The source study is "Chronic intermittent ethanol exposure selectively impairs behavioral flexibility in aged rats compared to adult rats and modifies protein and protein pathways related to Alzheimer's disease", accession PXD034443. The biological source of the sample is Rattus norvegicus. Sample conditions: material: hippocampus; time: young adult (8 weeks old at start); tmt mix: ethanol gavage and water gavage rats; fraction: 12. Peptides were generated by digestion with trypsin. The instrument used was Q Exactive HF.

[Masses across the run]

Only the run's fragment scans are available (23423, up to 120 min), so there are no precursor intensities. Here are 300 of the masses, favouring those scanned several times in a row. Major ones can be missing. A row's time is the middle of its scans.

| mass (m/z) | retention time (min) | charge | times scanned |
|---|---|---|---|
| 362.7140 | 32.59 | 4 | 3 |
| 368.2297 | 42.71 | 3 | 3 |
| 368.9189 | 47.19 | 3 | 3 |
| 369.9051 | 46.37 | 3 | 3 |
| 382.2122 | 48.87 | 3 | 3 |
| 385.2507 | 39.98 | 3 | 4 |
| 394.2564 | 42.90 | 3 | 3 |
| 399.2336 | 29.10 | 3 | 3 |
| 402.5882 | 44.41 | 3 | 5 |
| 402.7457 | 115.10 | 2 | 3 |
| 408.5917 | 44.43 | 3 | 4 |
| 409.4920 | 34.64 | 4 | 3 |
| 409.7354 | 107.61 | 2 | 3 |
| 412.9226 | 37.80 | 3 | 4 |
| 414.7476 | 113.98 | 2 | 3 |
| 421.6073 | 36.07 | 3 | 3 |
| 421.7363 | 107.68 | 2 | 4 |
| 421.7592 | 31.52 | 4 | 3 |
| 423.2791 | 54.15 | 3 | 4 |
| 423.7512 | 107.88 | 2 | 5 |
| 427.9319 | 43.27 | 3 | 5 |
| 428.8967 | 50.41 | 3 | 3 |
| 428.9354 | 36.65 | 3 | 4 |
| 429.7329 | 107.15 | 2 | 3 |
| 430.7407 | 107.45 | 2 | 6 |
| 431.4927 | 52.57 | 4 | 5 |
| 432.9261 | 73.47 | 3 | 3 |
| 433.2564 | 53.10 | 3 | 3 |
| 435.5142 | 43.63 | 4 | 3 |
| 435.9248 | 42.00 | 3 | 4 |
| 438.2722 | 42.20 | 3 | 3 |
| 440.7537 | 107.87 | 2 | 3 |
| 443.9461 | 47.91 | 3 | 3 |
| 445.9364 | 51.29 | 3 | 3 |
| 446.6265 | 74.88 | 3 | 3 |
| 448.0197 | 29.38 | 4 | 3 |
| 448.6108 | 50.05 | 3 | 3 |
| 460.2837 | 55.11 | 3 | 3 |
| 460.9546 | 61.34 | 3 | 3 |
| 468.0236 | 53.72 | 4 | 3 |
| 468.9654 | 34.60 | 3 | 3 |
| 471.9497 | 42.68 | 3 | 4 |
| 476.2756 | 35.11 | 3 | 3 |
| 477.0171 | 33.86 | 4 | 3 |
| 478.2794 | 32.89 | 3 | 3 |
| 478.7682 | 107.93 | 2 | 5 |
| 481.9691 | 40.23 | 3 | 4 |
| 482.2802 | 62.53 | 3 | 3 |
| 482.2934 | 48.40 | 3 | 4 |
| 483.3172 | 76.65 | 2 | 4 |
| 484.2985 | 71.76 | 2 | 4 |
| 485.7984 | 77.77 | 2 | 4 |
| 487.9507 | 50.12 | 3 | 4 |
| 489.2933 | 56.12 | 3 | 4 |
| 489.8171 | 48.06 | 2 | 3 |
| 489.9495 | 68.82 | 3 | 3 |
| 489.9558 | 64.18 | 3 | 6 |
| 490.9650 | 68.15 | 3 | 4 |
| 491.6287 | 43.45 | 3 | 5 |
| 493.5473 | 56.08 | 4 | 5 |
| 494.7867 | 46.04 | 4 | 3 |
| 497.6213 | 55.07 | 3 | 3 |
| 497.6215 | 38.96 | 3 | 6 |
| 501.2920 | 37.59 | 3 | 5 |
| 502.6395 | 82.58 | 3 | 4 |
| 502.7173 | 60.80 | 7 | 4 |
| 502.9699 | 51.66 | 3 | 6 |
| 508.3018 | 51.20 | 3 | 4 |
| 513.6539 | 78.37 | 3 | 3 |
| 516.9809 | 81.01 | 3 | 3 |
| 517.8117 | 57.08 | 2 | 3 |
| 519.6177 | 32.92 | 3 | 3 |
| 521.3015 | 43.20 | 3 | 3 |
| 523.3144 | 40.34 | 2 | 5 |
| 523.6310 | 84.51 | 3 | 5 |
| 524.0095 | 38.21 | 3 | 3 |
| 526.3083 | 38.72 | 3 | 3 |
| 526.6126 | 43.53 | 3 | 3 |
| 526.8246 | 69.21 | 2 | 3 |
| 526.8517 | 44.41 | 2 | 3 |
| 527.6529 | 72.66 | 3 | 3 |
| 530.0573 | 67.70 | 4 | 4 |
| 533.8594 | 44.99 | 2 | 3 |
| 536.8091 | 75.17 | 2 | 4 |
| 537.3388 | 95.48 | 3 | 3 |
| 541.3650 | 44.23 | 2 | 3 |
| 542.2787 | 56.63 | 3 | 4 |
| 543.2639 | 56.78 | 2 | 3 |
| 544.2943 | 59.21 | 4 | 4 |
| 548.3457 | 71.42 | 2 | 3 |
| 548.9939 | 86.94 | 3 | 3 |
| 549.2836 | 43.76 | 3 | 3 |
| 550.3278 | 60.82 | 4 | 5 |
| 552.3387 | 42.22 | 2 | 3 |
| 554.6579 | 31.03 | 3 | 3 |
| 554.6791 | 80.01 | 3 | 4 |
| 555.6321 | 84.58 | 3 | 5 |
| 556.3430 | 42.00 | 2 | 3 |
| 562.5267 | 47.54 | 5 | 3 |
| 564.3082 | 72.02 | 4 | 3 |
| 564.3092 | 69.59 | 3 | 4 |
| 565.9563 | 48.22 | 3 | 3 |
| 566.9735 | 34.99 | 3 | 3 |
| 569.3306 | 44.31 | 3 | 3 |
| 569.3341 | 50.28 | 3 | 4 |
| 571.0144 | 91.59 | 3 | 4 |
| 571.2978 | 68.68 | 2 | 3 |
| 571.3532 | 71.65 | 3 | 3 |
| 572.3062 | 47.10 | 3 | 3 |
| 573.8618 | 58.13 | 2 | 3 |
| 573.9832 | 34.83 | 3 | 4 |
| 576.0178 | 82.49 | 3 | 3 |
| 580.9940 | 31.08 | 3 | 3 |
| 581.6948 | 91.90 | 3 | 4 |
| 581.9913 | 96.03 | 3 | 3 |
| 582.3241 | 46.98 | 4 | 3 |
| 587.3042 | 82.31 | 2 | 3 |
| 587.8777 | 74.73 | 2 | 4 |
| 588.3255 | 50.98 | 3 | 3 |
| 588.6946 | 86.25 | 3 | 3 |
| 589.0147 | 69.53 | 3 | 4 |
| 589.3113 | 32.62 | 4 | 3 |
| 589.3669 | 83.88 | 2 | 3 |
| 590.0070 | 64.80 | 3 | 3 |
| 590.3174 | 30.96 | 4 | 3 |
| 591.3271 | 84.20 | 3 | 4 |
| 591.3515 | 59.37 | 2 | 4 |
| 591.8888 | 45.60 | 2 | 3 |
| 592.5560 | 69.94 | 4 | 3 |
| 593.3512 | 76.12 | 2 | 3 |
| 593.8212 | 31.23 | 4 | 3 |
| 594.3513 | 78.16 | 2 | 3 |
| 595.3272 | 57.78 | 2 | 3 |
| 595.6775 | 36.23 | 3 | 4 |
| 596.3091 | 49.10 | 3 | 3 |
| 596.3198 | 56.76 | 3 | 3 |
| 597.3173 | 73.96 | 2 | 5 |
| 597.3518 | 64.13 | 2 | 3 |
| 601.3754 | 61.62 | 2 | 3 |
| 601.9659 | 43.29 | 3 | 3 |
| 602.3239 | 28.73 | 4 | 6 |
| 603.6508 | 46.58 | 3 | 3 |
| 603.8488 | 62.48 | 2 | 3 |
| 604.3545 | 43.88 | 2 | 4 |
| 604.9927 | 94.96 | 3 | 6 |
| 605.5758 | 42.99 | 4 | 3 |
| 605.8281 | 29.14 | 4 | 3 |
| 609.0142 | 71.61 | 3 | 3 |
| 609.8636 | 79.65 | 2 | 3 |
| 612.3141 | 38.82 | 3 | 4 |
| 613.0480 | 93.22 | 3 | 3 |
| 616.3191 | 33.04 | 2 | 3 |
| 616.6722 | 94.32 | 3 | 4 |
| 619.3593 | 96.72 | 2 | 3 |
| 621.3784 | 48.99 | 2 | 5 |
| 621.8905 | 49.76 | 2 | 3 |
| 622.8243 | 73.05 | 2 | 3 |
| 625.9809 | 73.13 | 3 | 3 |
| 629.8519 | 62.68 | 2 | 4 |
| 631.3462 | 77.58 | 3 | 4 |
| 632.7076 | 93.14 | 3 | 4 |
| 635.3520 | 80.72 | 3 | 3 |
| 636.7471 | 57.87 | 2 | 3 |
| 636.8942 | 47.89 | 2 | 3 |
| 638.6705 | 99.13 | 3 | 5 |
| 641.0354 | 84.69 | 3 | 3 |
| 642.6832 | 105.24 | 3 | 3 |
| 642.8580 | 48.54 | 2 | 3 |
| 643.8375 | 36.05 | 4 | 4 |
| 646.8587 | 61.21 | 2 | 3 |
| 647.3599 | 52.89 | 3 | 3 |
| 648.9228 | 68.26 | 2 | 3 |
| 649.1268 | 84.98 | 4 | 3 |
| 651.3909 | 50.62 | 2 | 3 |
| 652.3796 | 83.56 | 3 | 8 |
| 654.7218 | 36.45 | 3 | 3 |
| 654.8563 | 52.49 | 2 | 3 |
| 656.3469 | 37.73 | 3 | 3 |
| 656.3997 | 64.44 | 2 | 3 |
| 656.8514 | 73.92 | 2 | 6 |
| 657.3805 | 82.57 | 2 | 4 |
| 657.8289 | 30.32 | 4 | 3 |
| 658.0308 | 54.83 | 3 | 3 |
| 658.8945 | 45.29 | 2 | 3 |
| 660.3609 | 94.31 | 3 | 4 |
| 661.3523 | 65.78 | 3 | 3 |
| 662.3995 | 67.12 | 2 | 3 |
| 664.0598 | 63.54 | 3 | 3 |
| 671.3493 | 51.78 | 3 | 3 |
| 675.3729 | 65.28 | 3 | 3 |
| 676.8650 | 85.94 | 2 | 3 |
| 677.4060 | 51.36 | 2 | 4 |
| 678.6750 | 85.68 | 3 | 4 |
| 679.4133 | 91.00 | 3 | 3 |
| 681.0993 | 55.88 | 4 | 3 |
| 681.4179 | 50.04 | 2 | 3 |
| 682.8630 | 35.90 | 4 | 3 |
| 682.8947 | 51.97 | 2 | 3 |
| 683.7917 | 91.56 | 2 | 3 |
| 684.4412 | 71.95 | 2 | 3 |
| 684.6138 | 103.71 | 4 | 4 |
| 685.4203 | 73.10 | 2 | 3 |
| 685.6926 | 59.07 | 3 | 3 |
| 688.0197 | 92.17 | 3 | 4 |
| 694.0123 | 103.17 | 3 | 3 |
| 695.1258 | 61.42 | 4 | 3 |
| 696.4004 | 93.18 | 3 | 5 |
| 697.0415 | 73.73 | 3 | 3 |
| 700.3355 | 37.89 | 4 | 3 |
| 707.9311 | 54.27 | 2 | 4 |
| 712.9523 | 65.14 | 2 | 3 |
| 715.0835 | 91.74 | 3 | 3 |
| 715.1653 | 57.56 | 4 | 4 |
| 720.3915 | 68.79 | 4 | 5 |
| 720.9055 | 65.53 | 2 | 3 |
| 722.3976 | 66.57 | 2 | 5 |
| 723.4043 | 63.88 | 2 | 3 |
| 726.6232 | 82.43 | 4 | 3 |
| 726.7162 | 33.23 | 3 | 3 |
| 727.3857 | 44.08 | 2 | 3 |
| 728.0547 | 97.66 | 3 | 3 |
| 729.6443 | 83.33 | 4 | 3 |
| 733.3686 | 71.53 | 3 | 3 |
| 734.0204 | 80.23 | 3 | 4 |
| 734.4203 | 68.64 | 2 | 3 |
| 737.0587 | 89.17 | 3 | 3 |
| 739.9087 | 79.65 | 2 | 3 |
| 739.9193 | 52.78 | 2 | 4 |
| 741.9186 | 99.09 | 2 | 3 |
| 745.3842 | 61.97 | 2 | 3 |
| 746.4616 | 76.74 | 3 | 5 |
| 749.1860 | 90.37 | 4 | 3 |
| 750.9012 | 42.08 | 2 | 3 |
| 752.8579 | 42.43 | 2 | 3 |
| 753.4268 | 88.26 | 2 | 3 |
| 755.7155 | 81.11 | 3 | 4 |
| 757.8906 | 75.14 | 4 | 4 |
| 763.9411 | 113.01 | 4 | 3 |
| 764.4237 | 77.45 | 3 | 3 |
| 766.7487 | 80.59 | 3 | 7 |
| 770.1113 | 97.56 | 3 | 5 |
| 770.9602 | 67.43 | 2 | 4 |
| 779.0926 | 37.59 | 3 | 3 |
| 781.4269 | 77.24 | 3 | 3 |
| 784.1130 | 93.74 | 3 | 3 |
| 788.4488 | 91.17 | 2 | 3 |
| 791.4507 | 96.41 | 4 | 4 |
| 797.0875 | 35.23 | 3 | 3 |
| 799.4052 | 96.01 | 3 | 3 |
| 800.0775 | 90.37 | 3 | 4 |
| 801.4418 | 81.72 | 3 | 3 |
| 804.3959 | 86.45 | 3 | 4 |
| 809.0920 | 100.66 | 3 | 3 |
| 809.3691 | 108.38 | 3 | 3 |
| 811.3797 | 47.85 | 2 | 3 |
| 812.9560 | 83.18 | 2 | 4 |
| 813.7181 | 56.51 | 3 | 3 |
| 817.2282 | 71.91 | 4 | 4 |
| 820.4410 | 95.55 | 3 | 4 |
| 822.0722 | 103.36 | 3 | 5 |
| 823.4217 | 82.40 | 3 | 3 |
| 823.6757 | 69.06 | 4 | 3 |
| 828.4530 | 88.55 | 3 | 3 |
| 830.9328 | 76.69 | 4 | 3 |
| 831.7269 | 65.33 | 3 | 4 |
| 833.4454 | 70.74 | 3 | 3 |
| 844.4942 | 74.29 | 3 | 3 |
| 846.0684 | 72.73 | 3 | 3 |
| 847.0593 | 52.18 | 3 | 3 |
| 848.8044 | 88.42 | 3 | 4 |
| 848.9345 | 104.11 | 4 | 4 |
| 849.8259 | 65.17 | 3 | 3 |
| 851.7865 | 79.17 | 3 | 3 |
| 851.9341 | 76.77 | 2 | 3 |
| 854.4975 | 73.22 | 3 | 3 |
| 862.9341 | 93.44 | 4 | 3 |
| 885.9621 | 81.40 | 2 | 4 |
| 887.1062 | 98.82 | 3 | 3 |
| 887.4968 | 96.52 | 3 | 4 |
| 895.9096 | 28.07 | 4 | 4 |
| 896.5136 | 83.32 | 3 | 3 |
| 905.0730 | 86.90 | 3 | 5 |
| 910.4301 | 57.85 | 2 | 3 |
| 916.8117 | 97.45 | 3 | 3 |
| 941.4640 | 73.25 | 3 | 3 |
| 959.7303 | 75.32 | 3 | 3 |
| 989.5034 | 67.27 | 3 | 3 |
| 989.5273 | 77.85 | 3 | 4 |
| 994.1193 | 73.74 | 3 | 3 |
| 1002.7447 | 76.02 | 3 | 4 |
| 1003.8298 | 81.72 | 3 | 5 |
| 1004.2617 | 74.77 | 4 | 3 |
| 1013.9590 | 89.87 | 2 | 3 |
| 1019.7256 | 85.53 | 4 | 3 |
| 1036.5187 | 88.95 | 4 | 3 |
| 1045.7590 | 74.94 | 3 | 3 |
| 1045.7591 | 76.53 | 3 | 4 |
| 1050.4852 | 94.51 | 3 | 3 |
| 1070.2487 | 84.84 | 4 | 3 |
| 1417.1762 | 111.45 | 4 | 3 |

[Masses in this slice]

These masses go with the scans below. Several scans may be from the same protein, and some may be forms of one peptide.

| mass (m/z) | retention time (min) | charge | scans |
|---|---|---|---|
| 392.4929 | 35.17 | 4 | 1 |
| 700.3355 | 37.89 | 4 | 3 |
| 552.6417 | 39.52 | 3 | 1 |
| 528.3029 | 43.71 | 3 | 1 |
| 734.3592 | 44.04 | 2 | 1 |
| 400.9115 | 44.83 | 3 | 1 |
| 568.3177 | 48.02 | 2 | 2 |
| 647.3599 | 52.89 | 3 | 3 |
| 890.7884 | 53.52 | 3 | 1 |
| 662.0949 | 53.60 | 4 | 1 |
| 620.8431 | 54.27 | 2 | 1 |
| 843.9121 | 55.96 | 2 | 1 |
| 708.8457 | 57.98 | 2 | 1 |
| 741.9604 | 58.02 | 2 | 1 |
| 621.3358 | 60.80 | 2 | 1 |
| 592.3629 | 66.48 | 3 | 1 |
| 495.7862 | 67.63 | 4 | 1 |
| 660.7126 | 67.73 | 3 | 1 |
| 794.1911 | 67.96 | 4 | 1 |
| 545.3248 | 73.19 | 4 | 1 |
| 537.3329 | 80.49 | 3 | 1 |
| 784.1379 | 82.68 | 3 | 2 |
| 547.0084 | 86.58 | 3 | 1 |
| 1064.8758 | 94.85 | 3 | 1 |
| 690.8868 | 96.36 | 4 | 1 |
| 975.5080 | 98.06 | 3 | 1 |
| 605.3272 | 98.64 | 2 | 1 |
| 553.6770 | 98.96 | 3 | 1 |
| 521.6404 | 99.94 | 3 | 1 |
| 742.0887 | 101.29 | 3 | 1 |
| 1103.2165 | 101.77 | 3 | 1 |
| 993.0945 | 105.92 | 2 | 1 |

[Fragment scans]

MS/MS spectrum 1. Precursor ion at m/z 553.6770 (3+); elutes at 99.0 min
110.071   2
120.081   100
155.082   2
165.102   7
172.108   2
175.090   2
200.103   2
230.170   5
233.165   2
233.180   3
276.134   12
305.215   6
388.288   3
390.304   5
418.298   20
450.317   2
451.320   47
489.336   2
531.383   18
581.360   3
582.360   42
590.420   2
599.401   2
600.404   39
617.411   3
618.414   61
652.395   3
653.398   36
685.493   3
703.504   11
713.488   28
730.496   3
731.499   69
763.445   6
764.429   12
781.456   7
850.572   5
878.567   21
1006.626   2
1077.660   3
Peak identities: {"451.32": "y1", "582.36": "y2", "653.40": "y3", "781.46": "y4", "418.30": "b1", "531.38": "b2", "618.41": "b3", "731.50": "b4", "878.57": "b5", "1006.63": "b6", "1077.66": "b7", "763.45": "y4-H2O", "764.43": "y4-NH3", "600.40": "b3-H2O", "713.49": "b4-H2O", "390.30": "a1", "590.42": "a3", "703.50": "a4", "850.57": "a5", "172.11": "internal QA-CO", "200.10": "internal QA", "276.13": "internal FQ", "120.08": "imm(F)", "305.22": "intact tag"}
Proposed peptides:
1) (+304.21)-LISLFQAMK(+304.21)	99%
Source protein: Plectin (Plec, P30427)

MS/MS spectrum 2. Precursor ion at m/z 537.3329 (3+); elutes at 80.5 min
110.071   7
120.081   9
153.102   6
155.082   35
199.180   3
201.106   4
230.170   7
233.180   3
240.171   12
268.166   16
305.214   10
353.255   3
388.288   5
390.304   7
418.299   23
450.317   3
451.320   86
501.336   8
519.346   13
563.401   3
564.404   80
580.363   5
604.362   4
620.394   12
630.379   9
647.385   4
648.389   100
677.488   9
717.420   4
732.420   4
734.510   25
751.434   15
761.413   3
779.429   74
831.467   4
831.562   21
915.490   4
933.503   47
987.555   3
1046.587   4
Peak identities: {"451.32": "y1", "564.40": "y2", "677.49": "y3", "734.51": "y4", "831.56": "y5", "418.30": "b1", "519.35": "b2", "648.39": "b3", "779.43": "b4", "933.50": "b6", "1046.59": "b7", "501.34": "b2-H2O", "630.38": "b3-H2O", "761.41": "b4-H2O", "915.49": "b6-H2O", "390.30": "a1", "620.39": "a3", "751.43": "a4", "155.08": "internal PG", "268.17": "internal PGI", "305.21": "intact tag"}
Proposed peptides:
1) (+304.21)-ITEMPGIIK(+304.21)	99%
Source protein: DnaJ heat shock protein family (Hsp40) member C13 (Dnajc13, A0A8I6AFJ7)

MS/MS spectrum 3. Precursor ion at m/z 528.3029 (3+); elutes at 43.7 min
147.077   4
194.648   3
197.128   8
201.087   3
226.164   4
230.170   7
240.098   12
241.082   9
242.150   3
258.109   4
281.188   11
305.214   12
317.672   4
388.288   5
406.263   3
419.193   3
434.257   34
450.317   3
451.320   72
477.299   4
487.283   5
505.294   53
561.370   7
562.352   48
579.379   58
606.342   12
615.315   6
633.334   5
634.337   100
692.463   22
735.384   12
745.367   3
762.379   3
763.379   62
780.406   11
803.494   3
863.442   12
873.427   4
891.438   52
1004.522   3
Peak identities: {"451.32": "y1", "226.16": "y1++", "579.38": "y2", "692.46": "y3", "434.26": "b1", "505.29": "b2", "634.34": "b3", "763.38": "b4", "891.44": "b5", "1004.52": "b6", "561.37": "y2-H2O", "562.35": "y2-NH3", "803.49": "y4-NH3", "487.28": "b2-H2O", "745.37": "b4-H2O", "873.43": "b5-H2O", "406.26": "a1", "477.30": "a2", "606.34": "a3", "735.38": "a4", "863.44": "a5", "201.09": "internal AE", "240.10": "internal EQ-H2O", "242.15": "internal QL", "258.11": "internal EQ", "305.21": "intact tag"}
Proposed peptides:
1) (+304.21)-EAEEQLQK(+304.21)	99%
Source protein: Plectin (Plec, P30427)

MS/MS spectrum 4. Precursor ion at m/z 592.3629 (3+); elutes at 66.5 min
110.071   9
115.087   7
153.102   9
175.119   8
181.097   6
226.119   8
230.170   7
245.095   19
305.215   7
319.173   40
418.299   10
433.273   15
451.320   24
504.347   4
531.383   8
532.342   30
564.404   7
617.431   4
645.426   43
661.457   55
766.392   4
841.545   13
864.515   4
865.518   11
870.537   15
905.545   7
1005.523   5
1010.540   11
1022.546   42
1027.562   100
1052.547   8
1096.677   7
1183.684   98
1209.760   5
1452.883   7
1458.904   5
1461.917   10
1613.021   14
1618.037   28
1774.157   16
Peak identities: {"451.32": "y1", "564.40": "y2", "661.46": "y3", "905.55": "y5", "433.27": "b1", "532.34": "b2", "645.43": "b3", "870.54": "b5", "841.55": "y5-CH4SO", "504.35": "a2", "617.43": "a3", "305.22": "intact tag"}
Proposed peptides:
1) (+304.21)-QVLPQPM(+15.99)PIK(+304.21)	99%
Source protein: Rabphilin-3A (Rph3a, P47709)

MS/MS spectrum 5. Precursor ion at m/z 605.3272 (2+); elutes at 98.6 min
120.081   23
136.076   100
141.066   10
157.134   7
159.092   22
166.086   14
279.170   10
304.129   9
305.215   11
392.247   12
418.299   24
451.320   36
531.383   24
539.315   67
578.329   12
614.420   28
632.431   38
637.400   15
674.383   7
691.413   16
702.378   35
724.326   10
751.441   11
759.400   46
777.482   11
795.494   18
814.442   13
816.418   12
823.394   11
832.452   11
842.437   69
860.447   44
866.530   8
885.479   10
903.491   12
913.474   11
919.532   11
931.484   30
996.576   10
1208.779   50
Peak identities: {"166.09": "y1", "279.17": "y2", "392.25": "b1", "539.32": "b2", "702.38": "b3", "759.40": "b4", "860.45": "b5", "931.48": "b6", "842.44": "b5-H2O", "913.47": "b6-H2O", "674.38": "a3", "832.45": "a5", "903.49": "a6", "120.08": "imm(F)", "136.08": "imm(Y)", "305.22": "intact tag"}
Proposed peptides:
1) (+304.21)-SFYGTALF	99%
Source protein: Fatty acid synthase (Fasn, P12785)

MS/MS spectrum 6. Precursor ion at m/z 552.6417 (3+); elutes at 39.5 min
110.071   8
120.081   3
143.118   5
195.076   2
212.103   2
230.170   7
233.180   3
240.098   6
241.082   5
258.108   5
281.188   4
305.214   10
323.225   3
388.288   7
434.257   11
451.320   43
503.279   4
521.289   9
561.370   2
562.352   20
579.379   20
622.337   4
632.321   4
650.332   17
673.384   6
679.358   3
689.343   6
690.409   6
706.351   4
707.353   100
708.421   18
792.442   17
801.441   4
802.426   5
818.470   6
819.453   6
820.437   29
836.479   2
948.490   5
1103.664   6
Peak identities: {"451.32": "y1", "579.38": "y2", "708.42": "y3", "836.48": "y4", "434.26": "b1", "521.29": "b2", "650.33": "b3", "707.35": "b4", "820.44": "b5", "948.49": "b6", "561.37": "y2-H2O", "562.35": "y2-NH3", "690.41": "y3-H2O", "818.47": "y4-H2O", "819.45": "y4-NH3", "503.28": "b2-H2O", "632.32": "b3-H2O", "689.34": "b4-H2O", "802.43": "b5-H2O", "622.34": "a3", "679.36": "a4", "792.44": "a5", "240.10": "internal QE-H2O", "258.11": "internal QE", "305.21": "intact tag"}
Proposed peptides:
1) (+304.21)-ESEGLQEQK(+304.21)	99%
Source protein: Testis expressed gene 10 (Predicted) (Tex10, A6KJF4)

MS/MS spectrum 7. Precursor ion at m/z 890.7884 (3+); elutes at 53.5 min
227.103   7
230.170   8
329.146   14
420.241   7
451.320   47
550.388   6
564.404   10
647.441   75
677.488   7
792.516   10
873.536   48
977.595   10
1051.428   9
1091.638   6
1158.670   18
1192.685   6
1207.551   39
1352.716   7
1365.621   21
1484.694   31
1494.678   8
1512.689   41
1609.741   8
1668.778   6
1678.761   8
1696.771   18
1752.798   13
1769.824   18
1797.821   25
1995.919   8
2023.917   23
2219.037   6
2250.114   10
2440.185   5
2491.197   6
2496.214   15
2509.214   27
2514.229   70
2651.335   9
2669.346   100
Peak identities: {"451.32": "y1", "550.39": "y2", "647.44": "y3", "873.54": "y5", "1158.67": "y8", "420.24": "b1", "1207.55": "b8", "1365.62": "b10", "1512.69": "b11", "1609.74": "b12", "1696.77": "b13", "1797.82": "b14", "2023.92": "b16", "1494.68": "b11-H2O", "1678.76": "b13-H2O", "1484.69": "a11", "1668.78": "a13", "1769.82": "a14", "1995.92": "a16", "227.10": "internal PE"}
Proposed peptides:
1) (+304.21)-DSEGRNEDASFPSTPEPVK(+304.21)	99%
Source protein: Reticulon-4 (Rtn4, Q9JK11)

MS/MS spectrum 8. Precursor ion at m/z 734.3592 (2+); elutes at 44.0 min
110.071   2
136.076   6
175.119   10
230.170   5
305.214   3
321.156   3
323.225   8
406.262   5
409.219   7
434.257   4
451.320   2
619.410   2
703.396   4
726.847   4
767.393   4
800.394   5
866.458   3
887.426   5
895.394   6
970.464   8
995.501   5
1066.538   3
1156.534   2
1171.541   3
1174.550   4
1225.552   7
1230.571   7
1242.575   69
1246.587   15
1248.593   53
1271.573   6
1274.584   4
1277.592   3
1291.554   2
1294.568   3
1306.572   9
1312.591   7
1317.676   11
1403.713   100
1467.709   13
Peak identities: {"175.12": "y1", "409.22": "y3", "800.39": "y6", "887.43": "y7", "434.26": "b1", "767.39": "b4", "321.16": "y2-NH3", "970.46": "y8-CH4SO", "703.40": "b4-CH4SO", "866.46": "b5-CH4SO", "995.50": "b6-CH4SO", "1066.54": "b7-CH4SO", "406.26": "a1", "1467.71": "parent", "136.08": "imm(Y)", "305.21": "intact tag"}
Proposed peptides:
1) (+304.21)-EM(+15.99)SVYEAYR	90%
Source protein: Plectin (Plec, P30427)

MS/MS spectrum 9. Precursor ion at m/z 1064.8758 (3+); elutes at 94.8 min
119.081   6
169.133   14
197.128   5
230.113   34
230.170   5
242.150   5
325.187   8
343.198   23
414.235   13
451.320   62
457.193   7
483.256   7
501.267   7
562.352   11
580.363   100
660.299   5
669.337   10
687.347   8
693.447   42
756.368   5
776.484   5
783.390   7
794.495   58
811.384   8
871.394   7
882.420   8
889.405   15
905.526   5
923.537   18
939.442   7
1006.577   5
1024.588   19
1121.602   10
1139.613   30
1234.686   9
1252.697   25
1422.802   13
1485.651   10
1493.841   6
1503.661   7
Peak identities: {"451.32": "y1", "580.36": "y2", "693.45": "y3", "794.50": "y4", "923.54": "y5", "1024.59": "y6", "1139.61": "y7", "1252.70": "y8", "1422.80": "y10", "1493.84": "y11", "230.11": "b2", "343.20": "b3", "414.24": "b4", "501.27": "b5", "687.35": "b6", "889.41": "b8", "1503.66": "b14", "562.35": "y2-H2O", "776.48": "y4-H2O", "905.53": "y5-H2O", "1006.58": "y6-H2O", "1121.60": "y7-H2O", "1234.69": "y8-H2O", "325.19": "b3-H2O", "483.26": "b5-H2O", "669.34": "b6-H2O", "756.37": "b7-H2O", "871.39": "b8-H2O", "1485.65": "b14-H2O", "169.13": "internal PV-CO", "197.13": "internal PV", "242.15": "internal QL", "457.19": "internal PTEE"}
Proposed peptides:
1) TQLASWSDPTEETGPVAGILDTETLEK(+304.21)	99%
Source protein: Plectin (Plec, P30427)

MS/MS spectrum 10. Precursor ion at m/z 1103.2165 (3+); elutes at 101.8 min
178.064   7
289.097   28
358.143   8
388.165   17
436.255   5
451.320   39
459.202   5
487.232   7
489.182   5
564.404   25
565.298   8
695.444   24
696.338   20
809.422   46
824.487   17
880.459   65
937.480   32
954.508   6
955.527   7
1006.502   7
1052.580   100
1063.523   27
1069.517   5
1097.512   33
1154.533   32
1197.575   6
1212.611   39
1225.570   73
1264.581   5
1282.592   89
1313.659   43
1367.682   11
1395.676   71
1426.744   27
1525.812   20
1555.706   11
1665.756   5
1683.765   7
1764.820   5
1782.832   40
Peak identities: {"451.32": "y1", "564.40": "y2", "695.44": "y3", "824.49": "y4", "955.53": "y5", "1052.58": "y6", "1212.61": "y7", "1313.66": "y8", "1426.74": "y9", "1525.81": "y10", "436.26": "b1", "565.30": "b2", "696.34": "b3", "809.42": "b4", "880.46": "b5", "937.48": "b6", "1097.51": "b7", "1154.53": "b8", "1225.57": "b9", "1282.59": "b10", "1395.68": "b11", "1555.71": "b12", "1683.77": "b13", "1782.83": "b14", "1264.58": "b10-H2O", "1665.76": "b13-H2O", "1764.82": "b14-H2O", "1069.52": "a7", "1197.58": "a9", "1367.68": "a11", "289.10": "internal C(+57.02)Q", "358.14": "internal PME", "388.17": "internal C(+57.02)QV", "459.20": "internal GIC(+57.02)Q", "487.23": "internal C(+57.02)QVV", "489.18": "internal PMEM"}
Proposed peptides:
1) (+304.21)-MEMLAGC(+57.02)GAGIC(+57.02)QVVITC(+57.02)PMEMLK(+304.21)	99%
Source protein: Mitochondrial glutamate carrier 2 (Slc25a18, Q505J6)

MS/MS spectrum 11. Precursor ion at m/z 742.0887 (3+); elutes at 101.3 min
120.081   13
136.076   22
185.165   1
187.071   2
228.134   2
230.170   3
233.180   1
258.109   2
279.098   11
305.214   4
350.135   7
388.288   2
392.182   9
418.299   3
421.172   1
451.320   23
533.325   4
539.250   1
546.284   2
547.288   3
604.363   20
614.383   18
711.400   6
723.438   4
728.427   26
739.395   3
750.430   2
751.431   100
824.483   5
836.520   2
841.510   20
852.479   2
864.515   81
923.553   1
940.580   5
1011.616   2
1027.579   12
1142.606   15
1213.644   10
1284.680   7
Peak identities: {"451.32": "y1", "614.38": "y2", "728.43": "y3", "841.51": "y4", "940.58": "y5", "1011.62": "y6", "418.30": "b1", "533.33": "b2", "604.36": "b3", "751.43": "b4", "864.52": "b5", "1027.58": "b6", "1142.61": "b7", "1213.64": "b8", "1284.68": "b9", "711.40": "y3-NH3", "824.48": "y4-NH3", "923.55": "y5-NH3", "723.44": "a4", "836.52": "a5", "187.07": "internal DA", "228.13": "internal LN", "258.11": "internal DAA", "279.10": "internal YD", "350.14": "internal YDA", "392.18": "internal IYD", "421.17": "internal YDAA", "539.25": "internal FIYD", "120.08": "imm(F)", "136.08": "imm(Y)", "305.21": "intact tag"}
Proposed peptides:
1) (+304.21)-LDAFIYDAAVLNYK(+304.21)	99%
Source protein: Glutamate receptor ionotropic, NMDA 2A (Grin2a, Q00959)

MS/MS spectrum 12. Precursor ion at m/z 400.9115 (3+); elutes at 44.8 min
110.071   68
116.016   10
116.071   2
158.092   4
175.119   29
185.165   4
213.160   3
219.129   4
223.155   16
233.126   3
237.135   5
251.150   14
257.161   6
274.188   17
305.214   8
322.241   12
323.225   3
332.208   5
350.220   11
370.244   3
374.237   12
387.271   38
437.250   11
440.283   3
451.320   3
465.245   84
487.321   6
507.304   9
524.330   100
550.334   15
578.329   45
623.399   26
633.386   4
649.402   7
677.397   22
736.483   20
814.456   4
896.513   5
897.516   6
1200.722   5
Peak identities: {"175.12": "y1", "274.19": "y2", "387.27": "y3", "524.33": "y4", "623.40": "y5", "736.48": "y6", "465.25": "b1", "578.33": "b2", "677.40": "b3", "814.46": "b4", "158.09": "y1-NH3", "257.16": "y2-NH3", "370.24": "y3-NH3", "507.30": "y4-NH3", "437.25": "a1", "550.33": "a2", "649.40": "a3", "1200.72": "parent", "185.17": "internal LV-CO", "213.16": "internal LV", "223.16": "internal HI-CO", "237.14": "internal VH", "251.15": "internal HI", "350.22": "internal LVH", "110.07": "imm(H)", "305.21": "intact tag"}
Proposed peptides:
1) (+304.21)-C(+57.02)LVHIVR	99%
Source protein: Zinc finger CCCH-type containing 7B (Zc3h7b, A0ABK0L6W0)

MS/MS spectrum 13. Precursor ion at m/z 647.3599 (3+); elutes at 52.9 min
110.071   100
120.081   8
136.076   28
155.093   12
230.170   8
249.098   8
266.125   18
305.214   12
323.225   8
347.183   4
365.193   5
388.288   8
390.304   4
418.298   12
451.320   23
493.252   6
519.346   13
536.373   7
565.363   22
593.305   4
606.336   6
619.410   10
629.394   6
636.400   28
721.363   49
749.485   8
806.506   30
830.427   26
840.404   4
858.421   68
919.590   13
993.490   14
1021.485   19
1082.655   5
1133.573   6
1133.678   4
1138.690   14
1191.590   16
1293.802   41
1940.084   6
Peak identities: {"451.32": "y1", "565.36": "y2", "636.40": "y3", "749.49": "y4", "806.51": "y5", "919.59": "y6", "1082.66": "y7", "266.13": "b2", "365.19": "b3", "493.25": "b4", "606.34": "b5", "721.36": "b6", "858.42": "b7", "1021.49": "b8", "1191.59": "b10", "249.10": "b2-NH3", "347.18": "b3-H2O", "840.40": "b7-H2O", "830.43": "a7", "993.49": "a8", "110.07": "imm(H)", "136.08": "imm(Y)", "305.21": "intact tag"}
Proposed peptides:
1) HQVQIDHYLGLANK(+304.21)	99%
Source protein: Reticulon-4 (Rtn4, Q9JK11)

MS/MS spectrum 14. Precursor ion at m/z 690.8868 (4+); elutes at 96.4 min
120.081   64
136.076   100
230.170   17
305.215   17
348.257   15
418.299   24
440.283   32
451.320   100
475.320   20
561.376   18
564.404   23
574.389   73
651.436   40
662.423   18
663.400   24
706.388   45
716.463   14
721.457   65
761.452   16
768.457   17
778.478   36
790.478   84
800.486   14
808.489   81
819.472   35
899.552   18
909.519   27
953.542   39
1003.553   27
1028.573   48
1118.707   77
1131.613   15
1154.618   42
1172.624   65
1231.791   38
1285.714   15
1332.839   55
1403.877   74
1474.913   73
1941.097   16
Peak identities: {"761.45": "y7", "1003.55": "y10", "1131.61": "y11", "706.39": "b4", "819.47": "b5", "305.22": "intact tag"}
Proposed peptides:
1) (+304.21)-C(+57.02)LGAIITTVGPELQGNAATISTIR	60%
2) none of these	40%
Source protein: HEAT repeat containing 5B (Heatr5b, A0ABK0LGW6), if the peptide is right

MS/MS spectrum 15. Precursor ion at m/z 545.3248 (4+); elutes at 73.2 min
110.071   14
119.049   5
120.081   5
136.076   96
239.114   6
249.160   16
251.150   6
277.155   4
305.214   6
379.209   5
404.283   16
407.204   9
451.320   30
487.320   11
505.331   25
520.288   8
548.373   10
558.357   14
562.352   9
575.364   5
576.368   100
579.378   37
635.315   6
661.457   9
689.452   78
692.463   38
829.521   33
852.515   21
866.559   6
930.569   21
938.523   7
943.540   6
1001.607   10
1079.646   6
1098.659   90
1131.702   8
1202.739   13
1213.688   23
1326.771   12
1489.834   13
Peak identities: {"451.32": "y1", "579.38": "y2", "692.46": "y3", "829.52": "y4", "930.57": "y5", "1001.61": "y6", "1098.66": "y7", "1213.69": "y8", "1326.77": "y9", "1489.83": "y10", "404.28": "b1", "505.33": "b2", "576.37": "b3", "689.45": "b4", "852.52": "b5", "562.35": "y2-NH3", "487.32": "b2-H2O", "558.36": "b3-H2O", "548.37": "a3", "661.46": "a4", "239.11": "internal TH", "249.16": "internal IY-CO", "251.15": "internal HL", "277.16": "internal IY", "379.21": "internal HLQ", "407.20": "internal PATH", "520.29": "internal PATHL", "110.07": "imm(H)", "136.08": "imm(Y)", "305.21": "intact tag"}
Proposed peptides:
1) (+304.21)-VTAIYIDPATHLQK(+304.21)	99%
Source protein: Fatty acid synthase (Fasn, P12785)

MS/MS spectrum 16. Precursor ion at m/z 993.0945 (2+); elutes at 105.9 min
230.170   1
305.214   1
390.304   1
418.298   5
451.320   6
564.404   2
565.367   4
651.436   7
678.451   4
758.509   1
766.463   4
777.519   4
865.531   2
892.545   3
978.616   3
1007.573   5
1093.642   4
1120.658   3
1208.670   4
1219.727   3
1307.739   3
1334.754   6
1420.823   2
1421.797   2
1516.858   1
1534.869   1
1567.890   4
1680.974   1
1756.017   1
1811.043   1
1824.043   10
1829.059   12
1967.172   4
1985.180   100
Peak identities: {"451.32": "y1", "564.40": "y2", "651.44": "y3", "766.46": "y4", "865.53": "y5", "978.62": "y6", "1093.64": "y7", "1208.67": "y8", "1307.74": "y9", "1420.82": "y10", "1567.89": "y11", "418.30": "b1", "565.37": "b2", "678.45": "b3", "777.52": "b4", "892.55": "b5", "1007.57": "b6", "1120.66": "b7", "1219.73": "b8", "1334.75": "b9", "1421.80": "b10", "1534.87": "b11", "1516.86": "b11-H2O", "390.30": "a1", "1985.18": "parent", "305.21": "intact tag"}
Proposed peptides:
1) (+304.21)-LFLVDDLVDSLK(+304.21)	99%
Source protein: Reticulon-4 (Rtn4, Q9JK11)

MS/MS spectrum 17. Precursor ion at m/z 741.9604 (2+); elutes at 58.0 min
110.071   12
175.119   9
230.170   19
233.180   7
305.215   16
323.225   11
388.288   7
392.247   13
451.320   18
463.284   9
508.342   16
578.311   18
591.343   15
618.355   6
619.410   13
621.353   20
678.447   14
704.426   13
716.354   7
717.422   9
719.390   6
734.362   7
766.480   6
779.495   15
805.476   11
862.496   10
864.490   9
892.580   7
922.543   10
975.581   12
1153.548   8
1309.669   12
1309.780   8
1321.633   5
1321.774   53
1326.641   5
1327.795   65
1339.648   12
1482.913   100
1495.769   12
Peak identities: {"451.32": "y1", "508.34": "y2", "678.45": "y4", "779.50": "y5", "892.58": "y6", "392.25": "b1", "463.28": "b2", "591.34": "b3", "704.43": "b4", "805.48": "b5", "862.50": "b6", "975.58": "b7", "1482.91": "parent", "305.22": "intact tag"}
Proposed peptides:
1) (+304.21)-SAQLTGLGK(+304.21)	99%
Source protein: Sidekick cell adhesion molecule 2 (Sdk2, A0A0G2K999)

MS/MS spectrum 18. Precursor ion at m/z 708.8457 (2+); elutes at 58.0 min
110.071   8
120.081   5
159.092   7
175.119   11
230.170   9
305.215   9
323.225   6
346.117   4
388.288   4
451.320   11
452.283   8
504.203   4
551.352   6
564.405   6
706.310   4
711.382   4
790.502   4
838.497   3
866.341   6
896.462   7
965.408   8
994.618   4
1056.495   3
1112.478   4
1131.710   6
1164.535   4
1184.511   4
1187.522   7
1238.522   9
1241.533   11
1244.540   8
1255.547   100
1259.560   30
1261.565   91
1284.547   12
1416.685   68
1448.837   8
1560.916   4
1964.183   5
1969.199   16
Peak identities: {"175.12": "y1", "706.31": "y5", "866.34": "y6", "965.41": "y7", "452.28": "b1", "551.35": "b2", "711.38": "b3", "896.46": "b5", "1056.50": "b6", "504.20": "y3-NH3", "1416.69": "parent", "120.08": "imm(F)", "159.09": "imm(W)", "305.22": "intact tag"}
Proposed peptides:
1) (+304.21)-FVC(+57.02)GQC(+57.02)WR	90%
Source protein: Zinc finger CCCH-type containing 7B (Zc3h7b, A0ABK0L6W0)

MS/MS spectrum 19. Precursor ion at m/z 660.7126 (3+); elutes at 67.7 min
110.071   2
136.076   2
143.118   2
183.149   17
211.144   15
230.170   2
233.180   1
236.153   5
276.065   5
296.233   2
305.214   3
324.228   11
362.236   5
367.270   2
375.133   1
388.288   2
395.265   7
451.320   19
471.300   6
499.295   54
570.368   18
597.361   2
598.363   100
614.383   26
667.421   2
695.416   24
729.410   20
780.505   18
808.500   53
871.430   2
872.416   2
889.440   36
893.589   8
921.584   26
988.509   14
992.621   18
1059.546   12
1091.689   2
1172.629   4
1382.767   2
Peak identities: {"451.32": "y1", "614.38": "y2", "729.41": "y3", "889.44": "y4", "988.51": "y5", "1059.55": "y6", "1172.63": "y7", "1382.77": "y9", "362.24": "b1", "499.30": "b2", "598.36": "b3", "695.42": "b4", "808.50": "b5", "921.58": "b6", "992.62": "b7", "1091.69": "b8", "597.36": "y2-NH3", "871.43": "y4-H2O", "872.42": "y4-NH3", "471.30": "a2", "570.37": "a3", "667.42": "a4", "780.51": "a5", "893.59": "a6", "183.15": "internal PL-CO", "211.14": "internal PL", "276.07": "internal C(+57.02)D", "324.23": "internal PLL", "375.13": "internal VC(+57.02)D", "395.27": "internal PLLA", "110.07": "imm(H)", "136.08": "imm(Y)", "305.21": "intact tag"}
Proposed peptides:
1) (+304.21)-GHVPLLAVC(+57.02)DYK(+304.21)	99%
Source protein: Plectin (Plec, P30427)

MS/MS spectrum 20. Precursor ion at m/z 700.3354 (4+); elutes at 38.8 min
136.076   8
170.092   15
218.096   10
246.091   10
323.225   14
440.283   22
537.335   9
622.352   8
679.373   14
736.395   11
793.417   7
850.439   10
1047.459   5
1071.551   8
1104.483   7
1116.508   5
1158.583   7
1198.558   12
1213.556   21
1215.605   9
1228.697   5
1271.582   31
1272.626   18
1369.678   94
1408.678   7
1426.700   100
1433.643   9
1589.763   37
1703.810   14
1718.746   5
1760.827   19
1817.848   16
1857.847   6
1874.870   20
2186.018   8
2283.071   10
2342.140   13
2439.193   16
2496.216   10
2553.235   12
Peak identities: {"1718.75": "y18"}
Proposed peptides:
1) (+304.21)-APGAPDPAPGGWGWGWAGGGGWAGGSR picked at isotope +2	60%
2) (+304.21)-EC(+57.02)RVLLSLGC(+57.02)SDLGC(+57.02)ASC(+57.02)HSGR	10%
3) none of these	30%
The evidence is split between these peptides.
Source protein: Hyaluronan and proteoglycan link protein 4 (Hapln4, A0ABK0LGA2), if the peptide is right

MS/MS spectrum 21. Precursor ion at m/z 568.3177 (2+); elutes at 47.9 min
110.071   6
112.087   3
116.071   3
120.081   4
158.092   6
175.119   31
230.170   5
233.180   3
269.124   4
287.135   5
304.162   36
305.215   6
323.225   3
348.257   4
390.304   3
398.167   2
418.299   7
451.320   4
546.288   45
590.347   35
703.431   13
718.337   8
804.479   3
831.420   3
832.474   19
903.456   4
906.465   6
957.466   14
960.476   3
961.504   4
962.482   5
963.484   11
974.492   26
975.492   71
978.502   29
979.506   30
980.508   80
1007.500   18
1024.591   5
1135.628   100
Peak identities: {"175.12": "y1", "304.16": "y2", "546.29": "y4", "718.34": "y6", "418.30": "b1", "590.35": "b3", "703.43": "b4", "832.47": "b5", "158.09": "y1-NH3", "287.14": "y2-NH3", "390.30": "a1", "804.48": "a5", "1135.63": "parent", "112.09": "imm(R-NH3)", "305.22": "intact tag"}
Proposed peptides:
1) (+304.21)-IGDIEER	98%
Source protein: Rabphilin-3A (Rph3a, P47709)

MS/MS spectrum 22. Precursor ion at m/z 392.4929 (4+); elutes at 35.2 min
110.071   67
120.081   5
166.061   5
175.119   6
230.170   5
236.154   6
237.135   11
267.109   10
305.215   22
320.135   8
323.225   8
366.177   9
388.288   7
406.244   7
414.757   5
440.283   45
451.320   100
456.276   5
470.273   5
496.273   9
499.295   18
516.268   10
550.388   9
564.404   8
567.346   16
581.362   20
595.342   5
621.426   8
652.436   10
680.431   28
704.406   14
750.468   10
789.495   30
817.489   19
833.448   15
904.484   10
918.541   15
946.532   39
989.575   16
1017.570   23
Peak identities: {"451.32": "y1", "550.39": "y2", "621.43": "y3", "750.47": "y4", "581.36": "b2", "680.43": "b3", "817.49": "b4", "946.53": "b5", "1017.57": "b6", "652.44": "a3", "789.50": "a4", "918.54": "a5", "989.58": "a6", "237.14": "internal VH", "267.11": "internal HE", "366.18": "internal VHE", "110.07": "imm(H)", "305.22": "intact tag"}
Proposed peptides:
1) (+304.21)-LYVHEAVK(+304.21)	99%
Source protein: Plectin (Plec, P30427)

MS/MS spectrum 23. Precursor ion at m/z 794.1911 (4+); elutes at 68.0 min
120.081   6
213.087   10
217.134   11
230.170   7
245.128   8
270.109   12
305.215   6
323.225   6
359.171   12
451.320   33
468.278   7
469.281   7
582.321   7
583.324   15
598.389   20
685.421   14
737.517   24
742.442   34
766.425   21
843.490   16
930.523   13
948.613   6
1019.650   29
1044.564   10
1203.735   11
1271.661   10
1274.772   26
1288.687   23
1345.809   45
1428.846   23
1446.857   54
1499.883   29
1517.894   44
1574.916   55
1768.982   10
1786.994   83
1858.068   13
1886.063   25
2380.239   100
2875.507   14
Peak identities: {"451.32": "y1", "598.39": "y2", "685.42": "y3", "742.44": "y4", "843.49": "y5", "930.52": "y6", "1044.56": "y7", "1288.69": "y9", "737.52": "b1", "948.61": "b3", "1019.65": "b4", "1203.74": "b6", "1274.77": "b7", "1345.81": "b8", "1446.86": "b9", "1517.89": "b10", "1574.92": "b11", "1786.99": "b13", "1886.06": "b14", "1271.66": "y9-NH3", "1428.85": "b9-H2O", "1499.88": "b10-H2O", "1768.98": "b13-H2O", "1858.07": "a14", "213.09": "internal PD", "217.13": "internal PF-CO", "245.13": "internal PF", "270.11": "internal GPD", "359.17": "internal PFN", "120.08": "imm(F)", "305.22": "intact tag"}
Proposed peptides:
1) (+304.21)-K(+304.21)PNAPSAATAGPDVPFNSTGSFK(+304.21)	99%
Source protein: Stonin-2 (Ston2, D4AB66)

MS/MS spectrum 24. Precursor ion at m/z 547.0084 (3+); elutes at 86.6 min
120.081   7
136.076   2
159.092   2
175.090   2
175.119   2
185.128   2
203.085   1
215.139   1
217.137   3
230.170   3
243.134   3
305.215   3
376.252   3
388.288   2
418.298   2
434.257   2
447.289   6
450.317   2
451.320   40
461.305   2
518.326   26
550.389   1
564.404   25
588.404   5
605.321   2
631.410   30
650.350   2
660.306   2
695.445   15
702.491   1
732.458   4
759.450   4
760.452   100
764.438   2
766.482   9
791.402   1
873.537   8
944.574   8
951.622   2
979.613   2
Peak identities: {"451.32": "y1", "564.40": "y2", "695.45": "y3", "766.48": "y4", "376.25": "b1", "447.29": "b2", "518.33": "b3", "631.41": "b4", "760.45": "b5", "873.54": "b6", "944.57": "b7", "732.46": "a5", "175.09": "internal AM-CO", "185.13": "internal AL", "203.09": "internal AM", "215.14": "internal LE-CO", "243.13": "internal LE", "305.22": "intact tag"}
Proposed peptides:
1) (+304.21)-AAALEIAMIK(+304.21)	99%
Source protein: Acyl-CoA dehydrogenase family, member 10 (Acad10, A0ABZ3NNP8)

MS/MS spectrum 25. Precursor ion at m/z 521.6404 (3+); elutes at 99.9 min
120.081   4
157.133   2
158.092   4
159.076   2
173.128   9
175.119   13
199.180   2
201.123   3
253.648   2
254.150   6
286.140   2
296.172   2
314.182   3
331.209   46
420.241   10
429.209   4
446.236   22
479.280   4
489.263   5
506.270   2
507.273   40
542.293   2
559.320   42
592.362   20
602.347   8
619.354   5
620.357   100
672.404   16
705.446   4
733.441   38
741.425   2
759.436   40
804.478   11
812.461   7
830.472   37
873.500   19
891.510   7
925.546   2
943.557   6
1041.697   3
Peak identities: {"175.12": "y1", "331.21": "y3", "446.24": "y4", "559.32": "y5", "672.40": "y6", "759.44": "y7", "830.47": "y8", "943.56": "y9", "420.24": "b1", "507.27": "b2", "620.36": "b3", "733.44": "b4", "804.48": "b5", "891.51": "b6", "158.09": "y1-NH3", "314.18": "y3-NH3", "429.21": "y4-NH3", "542.29": "y5-NH3", "741.43": "y7-H2O", "812.46": "y8-H2O", "925.55": "y9-H2O", "489.26": "b2-H2O", "602.35": "b3-H2O", "873.50": "b6-H2O", "479.28": "a2", "592.36": "a3", "705.45": "a4", "159.08": "internal AS", "173.13": "internal SL-CO", "201.12": "internal SL", "286.14": "internal LDG"}
Proposed peptides:
1) (+304.21)-DSLLASLLDGVR	99%
Source protein: DnaJ heat shock protein family (Hsp40) member C13 (Dnajc13, A0A8I6AFJ7)

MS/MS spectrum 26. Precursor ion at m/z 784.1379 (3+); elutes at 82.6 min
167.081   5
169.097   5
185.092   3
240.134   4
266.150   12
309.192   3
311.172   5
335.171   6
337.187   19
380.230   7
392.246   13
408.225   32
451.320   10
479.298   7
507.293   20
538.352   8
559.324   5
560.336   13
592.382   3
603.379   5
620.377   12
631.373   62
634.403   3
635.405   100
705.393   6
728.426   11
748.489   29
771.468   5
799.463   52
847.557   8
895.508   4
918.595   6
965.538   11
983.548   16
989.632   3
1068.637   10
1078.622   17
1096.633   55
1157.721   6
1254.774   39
Peak identities: {"451.32": "y1", "538.35": "y2", "635.41": "y3", "748.49": "y4", "847.56": "y5", "918.60": "y6", "989.63": "y7", "1157.72": "y9", "1254.77": "y10", "392.25": "b1", "560.34": "b3", "631.37": "b4", "728.43": "b5", "799.46": "b6", "983.55": "b8", "1096.63": "b9", "965.54": "b8-H2O", "1078.62": "b9-H2O", "603.38": "a4", "771.47": "a6", "1068.64": "a9", "167.08": "internal PS-H2O", "169.10": "internal PA", "185.09": "internal PS", "240.13": "internal PAA", "266.15": "internal PAP", "311.17": "internal AAPA", "337.19": "internal PAAP", "408.23": "internal PAAPA", "507.29": "internal PPAAAV"}
Proposed peptides:
1) (+304.21)-SPAAPAPSLPPAAAVLPSK(+304.21)	99%
Source protein: Reticulon-4 (Rtn4, Q9JK11)

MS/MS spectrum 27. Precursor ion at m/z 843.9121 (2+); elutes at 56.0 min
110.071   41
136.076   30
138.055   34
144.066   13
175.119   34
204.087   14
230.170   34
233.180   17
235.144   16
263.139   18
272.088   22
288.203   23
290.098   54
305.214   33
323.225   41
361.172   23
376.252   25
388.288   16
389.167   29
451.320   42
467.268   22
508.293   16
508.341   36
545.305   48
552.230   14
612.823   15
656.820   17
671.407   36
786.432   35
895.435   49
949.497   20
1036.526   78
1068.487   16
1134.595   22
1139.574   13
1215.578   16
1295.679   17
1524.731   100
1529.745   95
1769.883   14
Peak identities: {"451.32": "y1", "508.34": "y2", "671.41": "y3", "786.43": "y4", "949.50": "y5", "1036.53": "y6", "290.10": "b3", "389.17": "b4", "552.23": "b5", "272.09": "b3-H2O", "361.17": "a4", "136.08": "imm(Y)", "305.21": "intact tag"}
Proposed peptides:
1) SSDVYVSYDYGK(+304.21)	99%
Source protein: Sortilin-related receptor (Sorl1, P0DSP1)

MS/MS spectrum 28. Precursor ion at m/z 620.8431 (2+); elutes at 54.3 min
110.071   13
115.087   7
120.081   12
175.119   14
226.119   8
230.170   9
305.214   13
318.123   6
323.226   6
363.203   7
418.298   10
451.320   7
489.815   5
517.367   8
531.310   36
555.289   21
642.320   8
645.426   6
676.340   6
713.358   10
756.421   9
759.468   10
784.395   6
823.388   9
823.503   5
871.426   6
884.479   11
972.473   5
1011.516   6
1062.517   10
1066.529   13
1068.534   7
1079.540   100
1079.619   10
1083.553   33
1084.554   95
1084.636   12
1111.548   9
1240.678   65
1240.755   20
Peak identities: {"175.12": "y1", "823.39": "y6", "418.30": "b1", "517.37": "b2", "645.43": "b3", "759.47": "b4", "318.12": "y2-NH3", "1240.68": "parent", "120.08": "imm(F)", "305.21": "intact tag"}
Proposed peptides:
1) (+304.21)-LVQNFC(+57.02)R	90%
Source protein: Prothrombin (F2, P18292)

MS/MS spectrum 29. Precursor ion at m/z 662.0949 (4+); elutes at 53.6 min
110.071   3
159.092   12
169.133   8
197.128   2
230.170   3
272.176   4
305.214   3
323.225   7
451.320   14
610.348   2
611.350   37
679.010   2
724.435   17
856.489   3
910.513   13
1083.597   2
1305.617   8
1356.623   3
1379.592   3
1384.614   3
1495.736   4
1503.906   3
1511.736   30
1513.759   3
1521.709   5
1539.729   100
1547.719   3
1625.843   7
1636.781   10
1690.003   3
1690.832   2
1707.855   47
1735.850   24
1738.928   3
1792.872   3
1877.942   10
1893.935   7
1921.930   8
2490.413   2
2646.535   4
Peak identities: {"451.32": "y1", "611.35": "y2", "724.44": "y3", "910.51": "y4", "1305.62": "b9", "1539.73": "b11", "1636.78": "b12", "1735.85": "b13", "1921.93": "b14", "679.01": "b15+++", "1521.71": "b11-H2O", "1511.74": "a11", "1707.86": "a13", "1893.94": "a14", "169.13": "internal PV-CO", "197.13": "internal PV", "110.07": "imm(H)", "159.09": "imm(W)", "305.21": "intact tag"}
Proposed peptides:
1) (+304.21)-C(+57.02)GVETSNN(-17.03)RPHPVWLC(+57.02)K(+304.21)	20%
2) (+304.21)-C(+57.02)GVETSN(-17.03)NRPHPVWLC(+57.02)K(+304.21)	20%
3) none of these	60%
Same sequence; the site is what is uncertain.
Source protein: Rabphilin-3A (Rph3a, P47709), if the peptide is right

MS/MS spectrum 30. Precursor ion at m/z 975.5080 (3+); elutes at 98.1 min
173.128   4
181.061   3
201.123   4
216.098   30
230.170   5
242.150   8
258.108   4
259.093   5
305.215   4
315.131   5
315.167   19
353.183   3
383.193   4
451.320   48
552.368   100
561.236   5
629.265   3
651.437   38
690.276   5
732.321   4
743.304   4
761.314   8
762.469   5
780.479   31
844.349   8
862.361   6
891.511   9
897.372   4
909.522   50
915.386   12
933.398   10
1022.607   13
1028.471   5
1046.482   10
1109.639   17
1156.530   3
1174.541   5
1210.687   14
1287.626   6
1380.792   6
Peak identities: {"451.32": "y1", "552.37": "y2", "651.44": "y3", "780.48": "y4", "909.52": "y5", "1022.61": "y6", "1109.64": "y7", "1210.69": "y8", "1380.79": "y10", "216.10": "b2", "315.17": "b3", "561.24": "b5", "690.28": "b6", "761.31": "b7", "862.36": "b8", "933.40": "b9", "1046.48": "b10", "1174.54": "b11", "1287.63": "b12", "762.47": "y4-H2O", "891.51": "y5-H2O", "743.30": "b7-H2O", "844.35": "b8-H2O", "915.39": "b9-H2O", "1028.47": "b10-H2O", "1156.53": "b11-H2O", "173.13": "internal SI-CO", "201.12": "internal SI", "242.15": "internal LQ", "258.11": "internal QE", "259.09": "internal EE", "315.13": "internal QEG", "305.22": "intact tag"}
Proposed peptides:
1) SQVMDEATALQLQEGLTSIEEVTK(+304.21)	99%
Source protein: Plectin (Plec, P30427)

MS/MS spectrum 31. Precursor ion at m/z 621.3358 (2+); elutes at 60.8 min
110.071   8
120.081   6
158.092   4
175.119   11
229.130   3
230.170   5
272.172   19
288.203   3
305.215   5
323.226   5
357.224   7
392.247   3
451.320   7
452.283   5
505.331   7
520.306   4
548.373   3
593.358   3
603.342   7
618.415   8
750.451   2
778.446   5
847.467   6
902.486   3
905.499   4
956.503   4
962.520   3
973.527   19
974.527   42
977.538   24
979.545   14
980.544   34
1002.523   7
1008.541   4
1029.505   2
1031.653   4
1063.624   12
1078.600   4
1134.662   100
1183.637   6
Peak identities: no assignments
Proposed peptides: no reliable match

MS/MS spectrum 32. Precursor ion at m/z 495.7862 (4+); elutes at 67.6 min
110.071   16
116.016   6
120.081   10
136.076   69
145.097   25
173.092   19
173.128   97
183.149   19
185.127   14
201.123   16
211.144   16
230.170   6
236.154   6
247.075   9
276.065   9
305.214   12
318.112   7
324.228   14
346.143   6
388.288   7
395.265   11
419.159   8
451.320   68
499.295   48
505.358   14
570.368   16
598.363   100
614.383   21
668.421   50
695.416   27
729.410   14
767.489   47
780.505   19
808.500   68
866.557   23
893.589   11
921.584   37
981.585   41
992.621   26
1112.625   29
Same neutral mass as scan 19, at another charge and at about the same time. Shared peaks include scan 19's b3, b4, b5, b6, b7, y1, y2 and y3.
Peak identities: {"451.32": "y1", "614.38": "y2", "729.41": "y3", "499.30": "b2", "598.36": "b3", "695.42": "b4", "808.50": "b5", "921.58": "b6", "992.62": "b7", "570.37": "a3", "780.51": "a5", "893.59": "a6", "183.15": "internal PL-CO", "185.13": "internal LA", "211.14": "internal PL", "276.07": "internal C(+57.02)D", "324.23": "internal PLL", "395.27": "internal PLLA", "110.07": "imm(H)", "136.08": "imm(Y)", "305.21": "intact tag"}
Proposed peptides:
1) (+304.21)-GHVPLLAVC(+57.02)DYK(+304.21)	99%
Source protein: Plectin (Plec, P30427)

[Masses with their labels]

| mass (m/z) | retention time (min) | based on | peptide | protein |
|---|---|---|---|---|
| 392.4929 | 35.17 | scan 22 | (+304.21)-LYVHEAVK(+304.21) | Plec |
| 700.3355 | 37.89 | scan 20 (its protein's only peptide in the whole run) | (+304.21)-APGAPDPAPGGWGWGWAGGGGWAGGSR picked at isotope +2 (uncertain) | Hapln4, if the peptide is right (rests on one peptide) |
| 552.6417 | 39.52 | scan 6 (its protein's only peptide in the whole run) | (+304.21)-ESEGLQEQK(+304.21) | Tex10 (rests on one peptide) |
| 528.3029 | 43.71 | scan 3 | (+304.21)-EAEEQLQK(+304.21) | Plec |
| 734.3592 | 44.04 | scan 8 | (+304.21)-EM(+15.99)SVYEAYR | Plec |
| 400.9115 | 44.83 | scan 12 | (+304.21)-C(+57.02)LVHIVR | Zc3h7b |
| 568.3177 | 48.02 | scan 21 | (+304.21)-IGDIEER | Rph3a |
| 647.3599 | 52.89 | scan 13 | HQVQIDHYLGLANK(+304.21) | Rtn4 |
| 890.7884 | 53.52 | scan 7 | (+304.21)-DSEGRNEDASFPSTPEPVK(+304.21) | Rtn4 |
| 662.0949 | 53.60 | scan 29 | (+304.21)-C(+57.02)GVETSNN(-17.03)RPHPVWLC(+57.02)K(+304.21) (only a guess) | Rph3a, if the peptide is right |
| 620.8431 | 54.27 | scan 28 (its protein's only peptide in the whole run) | (+304.21)-LVQNFC(+57.02)R | F2 (rests on one peptide) |
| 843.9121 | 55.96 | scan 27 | SSDVYVSYDYGK(+304.21) | Sorl1 |
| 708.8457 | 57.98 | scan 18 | (+304.21)-FVC(+57.02)GQC(+57.02)WR | Zc3h7b |
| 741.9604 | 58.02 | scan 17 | (+304.21)-SAQLTGLGK(+304.21) | Sdk2 |
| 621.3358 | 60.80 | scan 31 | unknown | - |
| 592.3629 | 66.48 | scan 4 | (+304.21)-QVLPQPM(+15.99)PIK(+304.21) | Rph3a |
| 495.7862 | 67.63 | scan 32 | (+304.21)-GHVPLLAVC(+57.02)DYK(+304.21) | Plec |
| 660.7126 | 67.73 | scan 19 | (+304.21)-GHVPLLAVC(+57.02)DYK(+304.21) | Plec |
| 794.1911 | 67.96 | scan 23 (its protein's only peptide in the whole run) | (+304.21)-K(+304.21)PNAPSAATAGPDVPFNSTGSFK(+304.21) | Ston2 (rests on one peptide) |
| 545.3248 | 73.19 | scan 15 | (+304.21)-VTAIYIDPATHLQK(+304.21) | Fasn |
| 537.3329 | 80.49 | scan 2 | (+304.21)-ITEMPGIIK(+304.21) | Dnajc13 |
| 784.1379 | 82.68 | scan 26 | (+304.21)-SPAAPAPSLPPAAAVLPSK(+304.21) | Rtn4 |
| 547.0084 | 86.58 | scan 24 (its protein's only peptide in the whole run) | (+304.21)-AAALEIAMIK(+304.21) | Acad10 (rests on one peptide) |
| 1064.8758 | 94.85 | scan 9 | TQLASWSDPTEETGPVAGILDTETLEK(+304.21) | Plec |
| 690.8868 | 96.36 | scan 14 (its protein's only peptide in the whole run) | (+304.21)-C(+57.02)LGAIITTVGPELQGNAATISTIR (uncertain) | Heatr5b, if the peptide is right (rests on one peptide) |
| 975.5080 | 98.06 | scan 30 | SQVMDEATALQLQEGLTSIEEVTK(+304.21) | Plec |
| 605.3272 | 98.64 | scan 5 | (+304.21)-SFYGTALF | Fasn |
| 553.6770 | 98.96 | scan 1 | (+304.21)-LISLFQAMK(+304.21) | Plec |
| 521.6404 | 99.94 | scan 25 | (+304.21)-DSLLASLLDGVR | Dnajc13 |
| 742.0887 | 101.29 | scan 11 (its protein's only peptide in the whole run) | (+304.21)-LDAFIYDAAVLNYK(+304.21) | Grin2a (rests on one peptide) |
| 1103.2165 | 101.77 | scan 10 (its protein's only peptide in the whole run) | (+304.21)-MEMLAGC(+57.02)GAGIC(+57.02)QVVITC(+57.02)PMEMLK(+304.21) | Slc25a18 (rests on one peptide) |
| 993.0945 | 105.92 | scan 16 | (+304.21)-LFLVDDLVDSLK(+304.21) | Rtn4 |

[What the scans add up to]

- Scans 1, 3, 8, 9, 19, 22, 30 and 32: 7 peptides of Plectin (Plec, P30427). These scans cover residues 873-880, 945-956, 3547-3554, 4040-4063, 4162-4170, 4291-4299 and 4405-4431 of its 4687 residues.
- Scans 2 and 25: 2 peptides of DnaJ heat shock protein family (Hsp40) member C13 (Dnajc13, A0A8I6AFJ7). These scans cover residues 312-323 and 1502-1510 of its 2251 residues.
- Scans 4 and 21: 2 peptides of Rabphilin-3A (Rph3a, P47709). These scans cover residues 161-170 and 535-541 of its 684 residues. Scan 29 may belong here too.
- Scans 5 and 15: 2 peptides of Fatty acid synthase (Fasn, P12785). These scans cover residues 1053-1066 and 1388-1395 of its 2505 residues.
- Scans 7, 13, 16 and 26: 4 peptides of Reticulon-4 (Rtn4, Q9JK11). These scans cover residues 111-129, 416-434, 1080-1091 and 1129-1142 of its 1163 residues.
- Scans 12 and 18: 2 peptides of Zinc finger CCCH-type containing 7B (Zc3h7b, A0ABK0L6W0). These scans cover residues 601-607 and 706-713 of its 992 residues.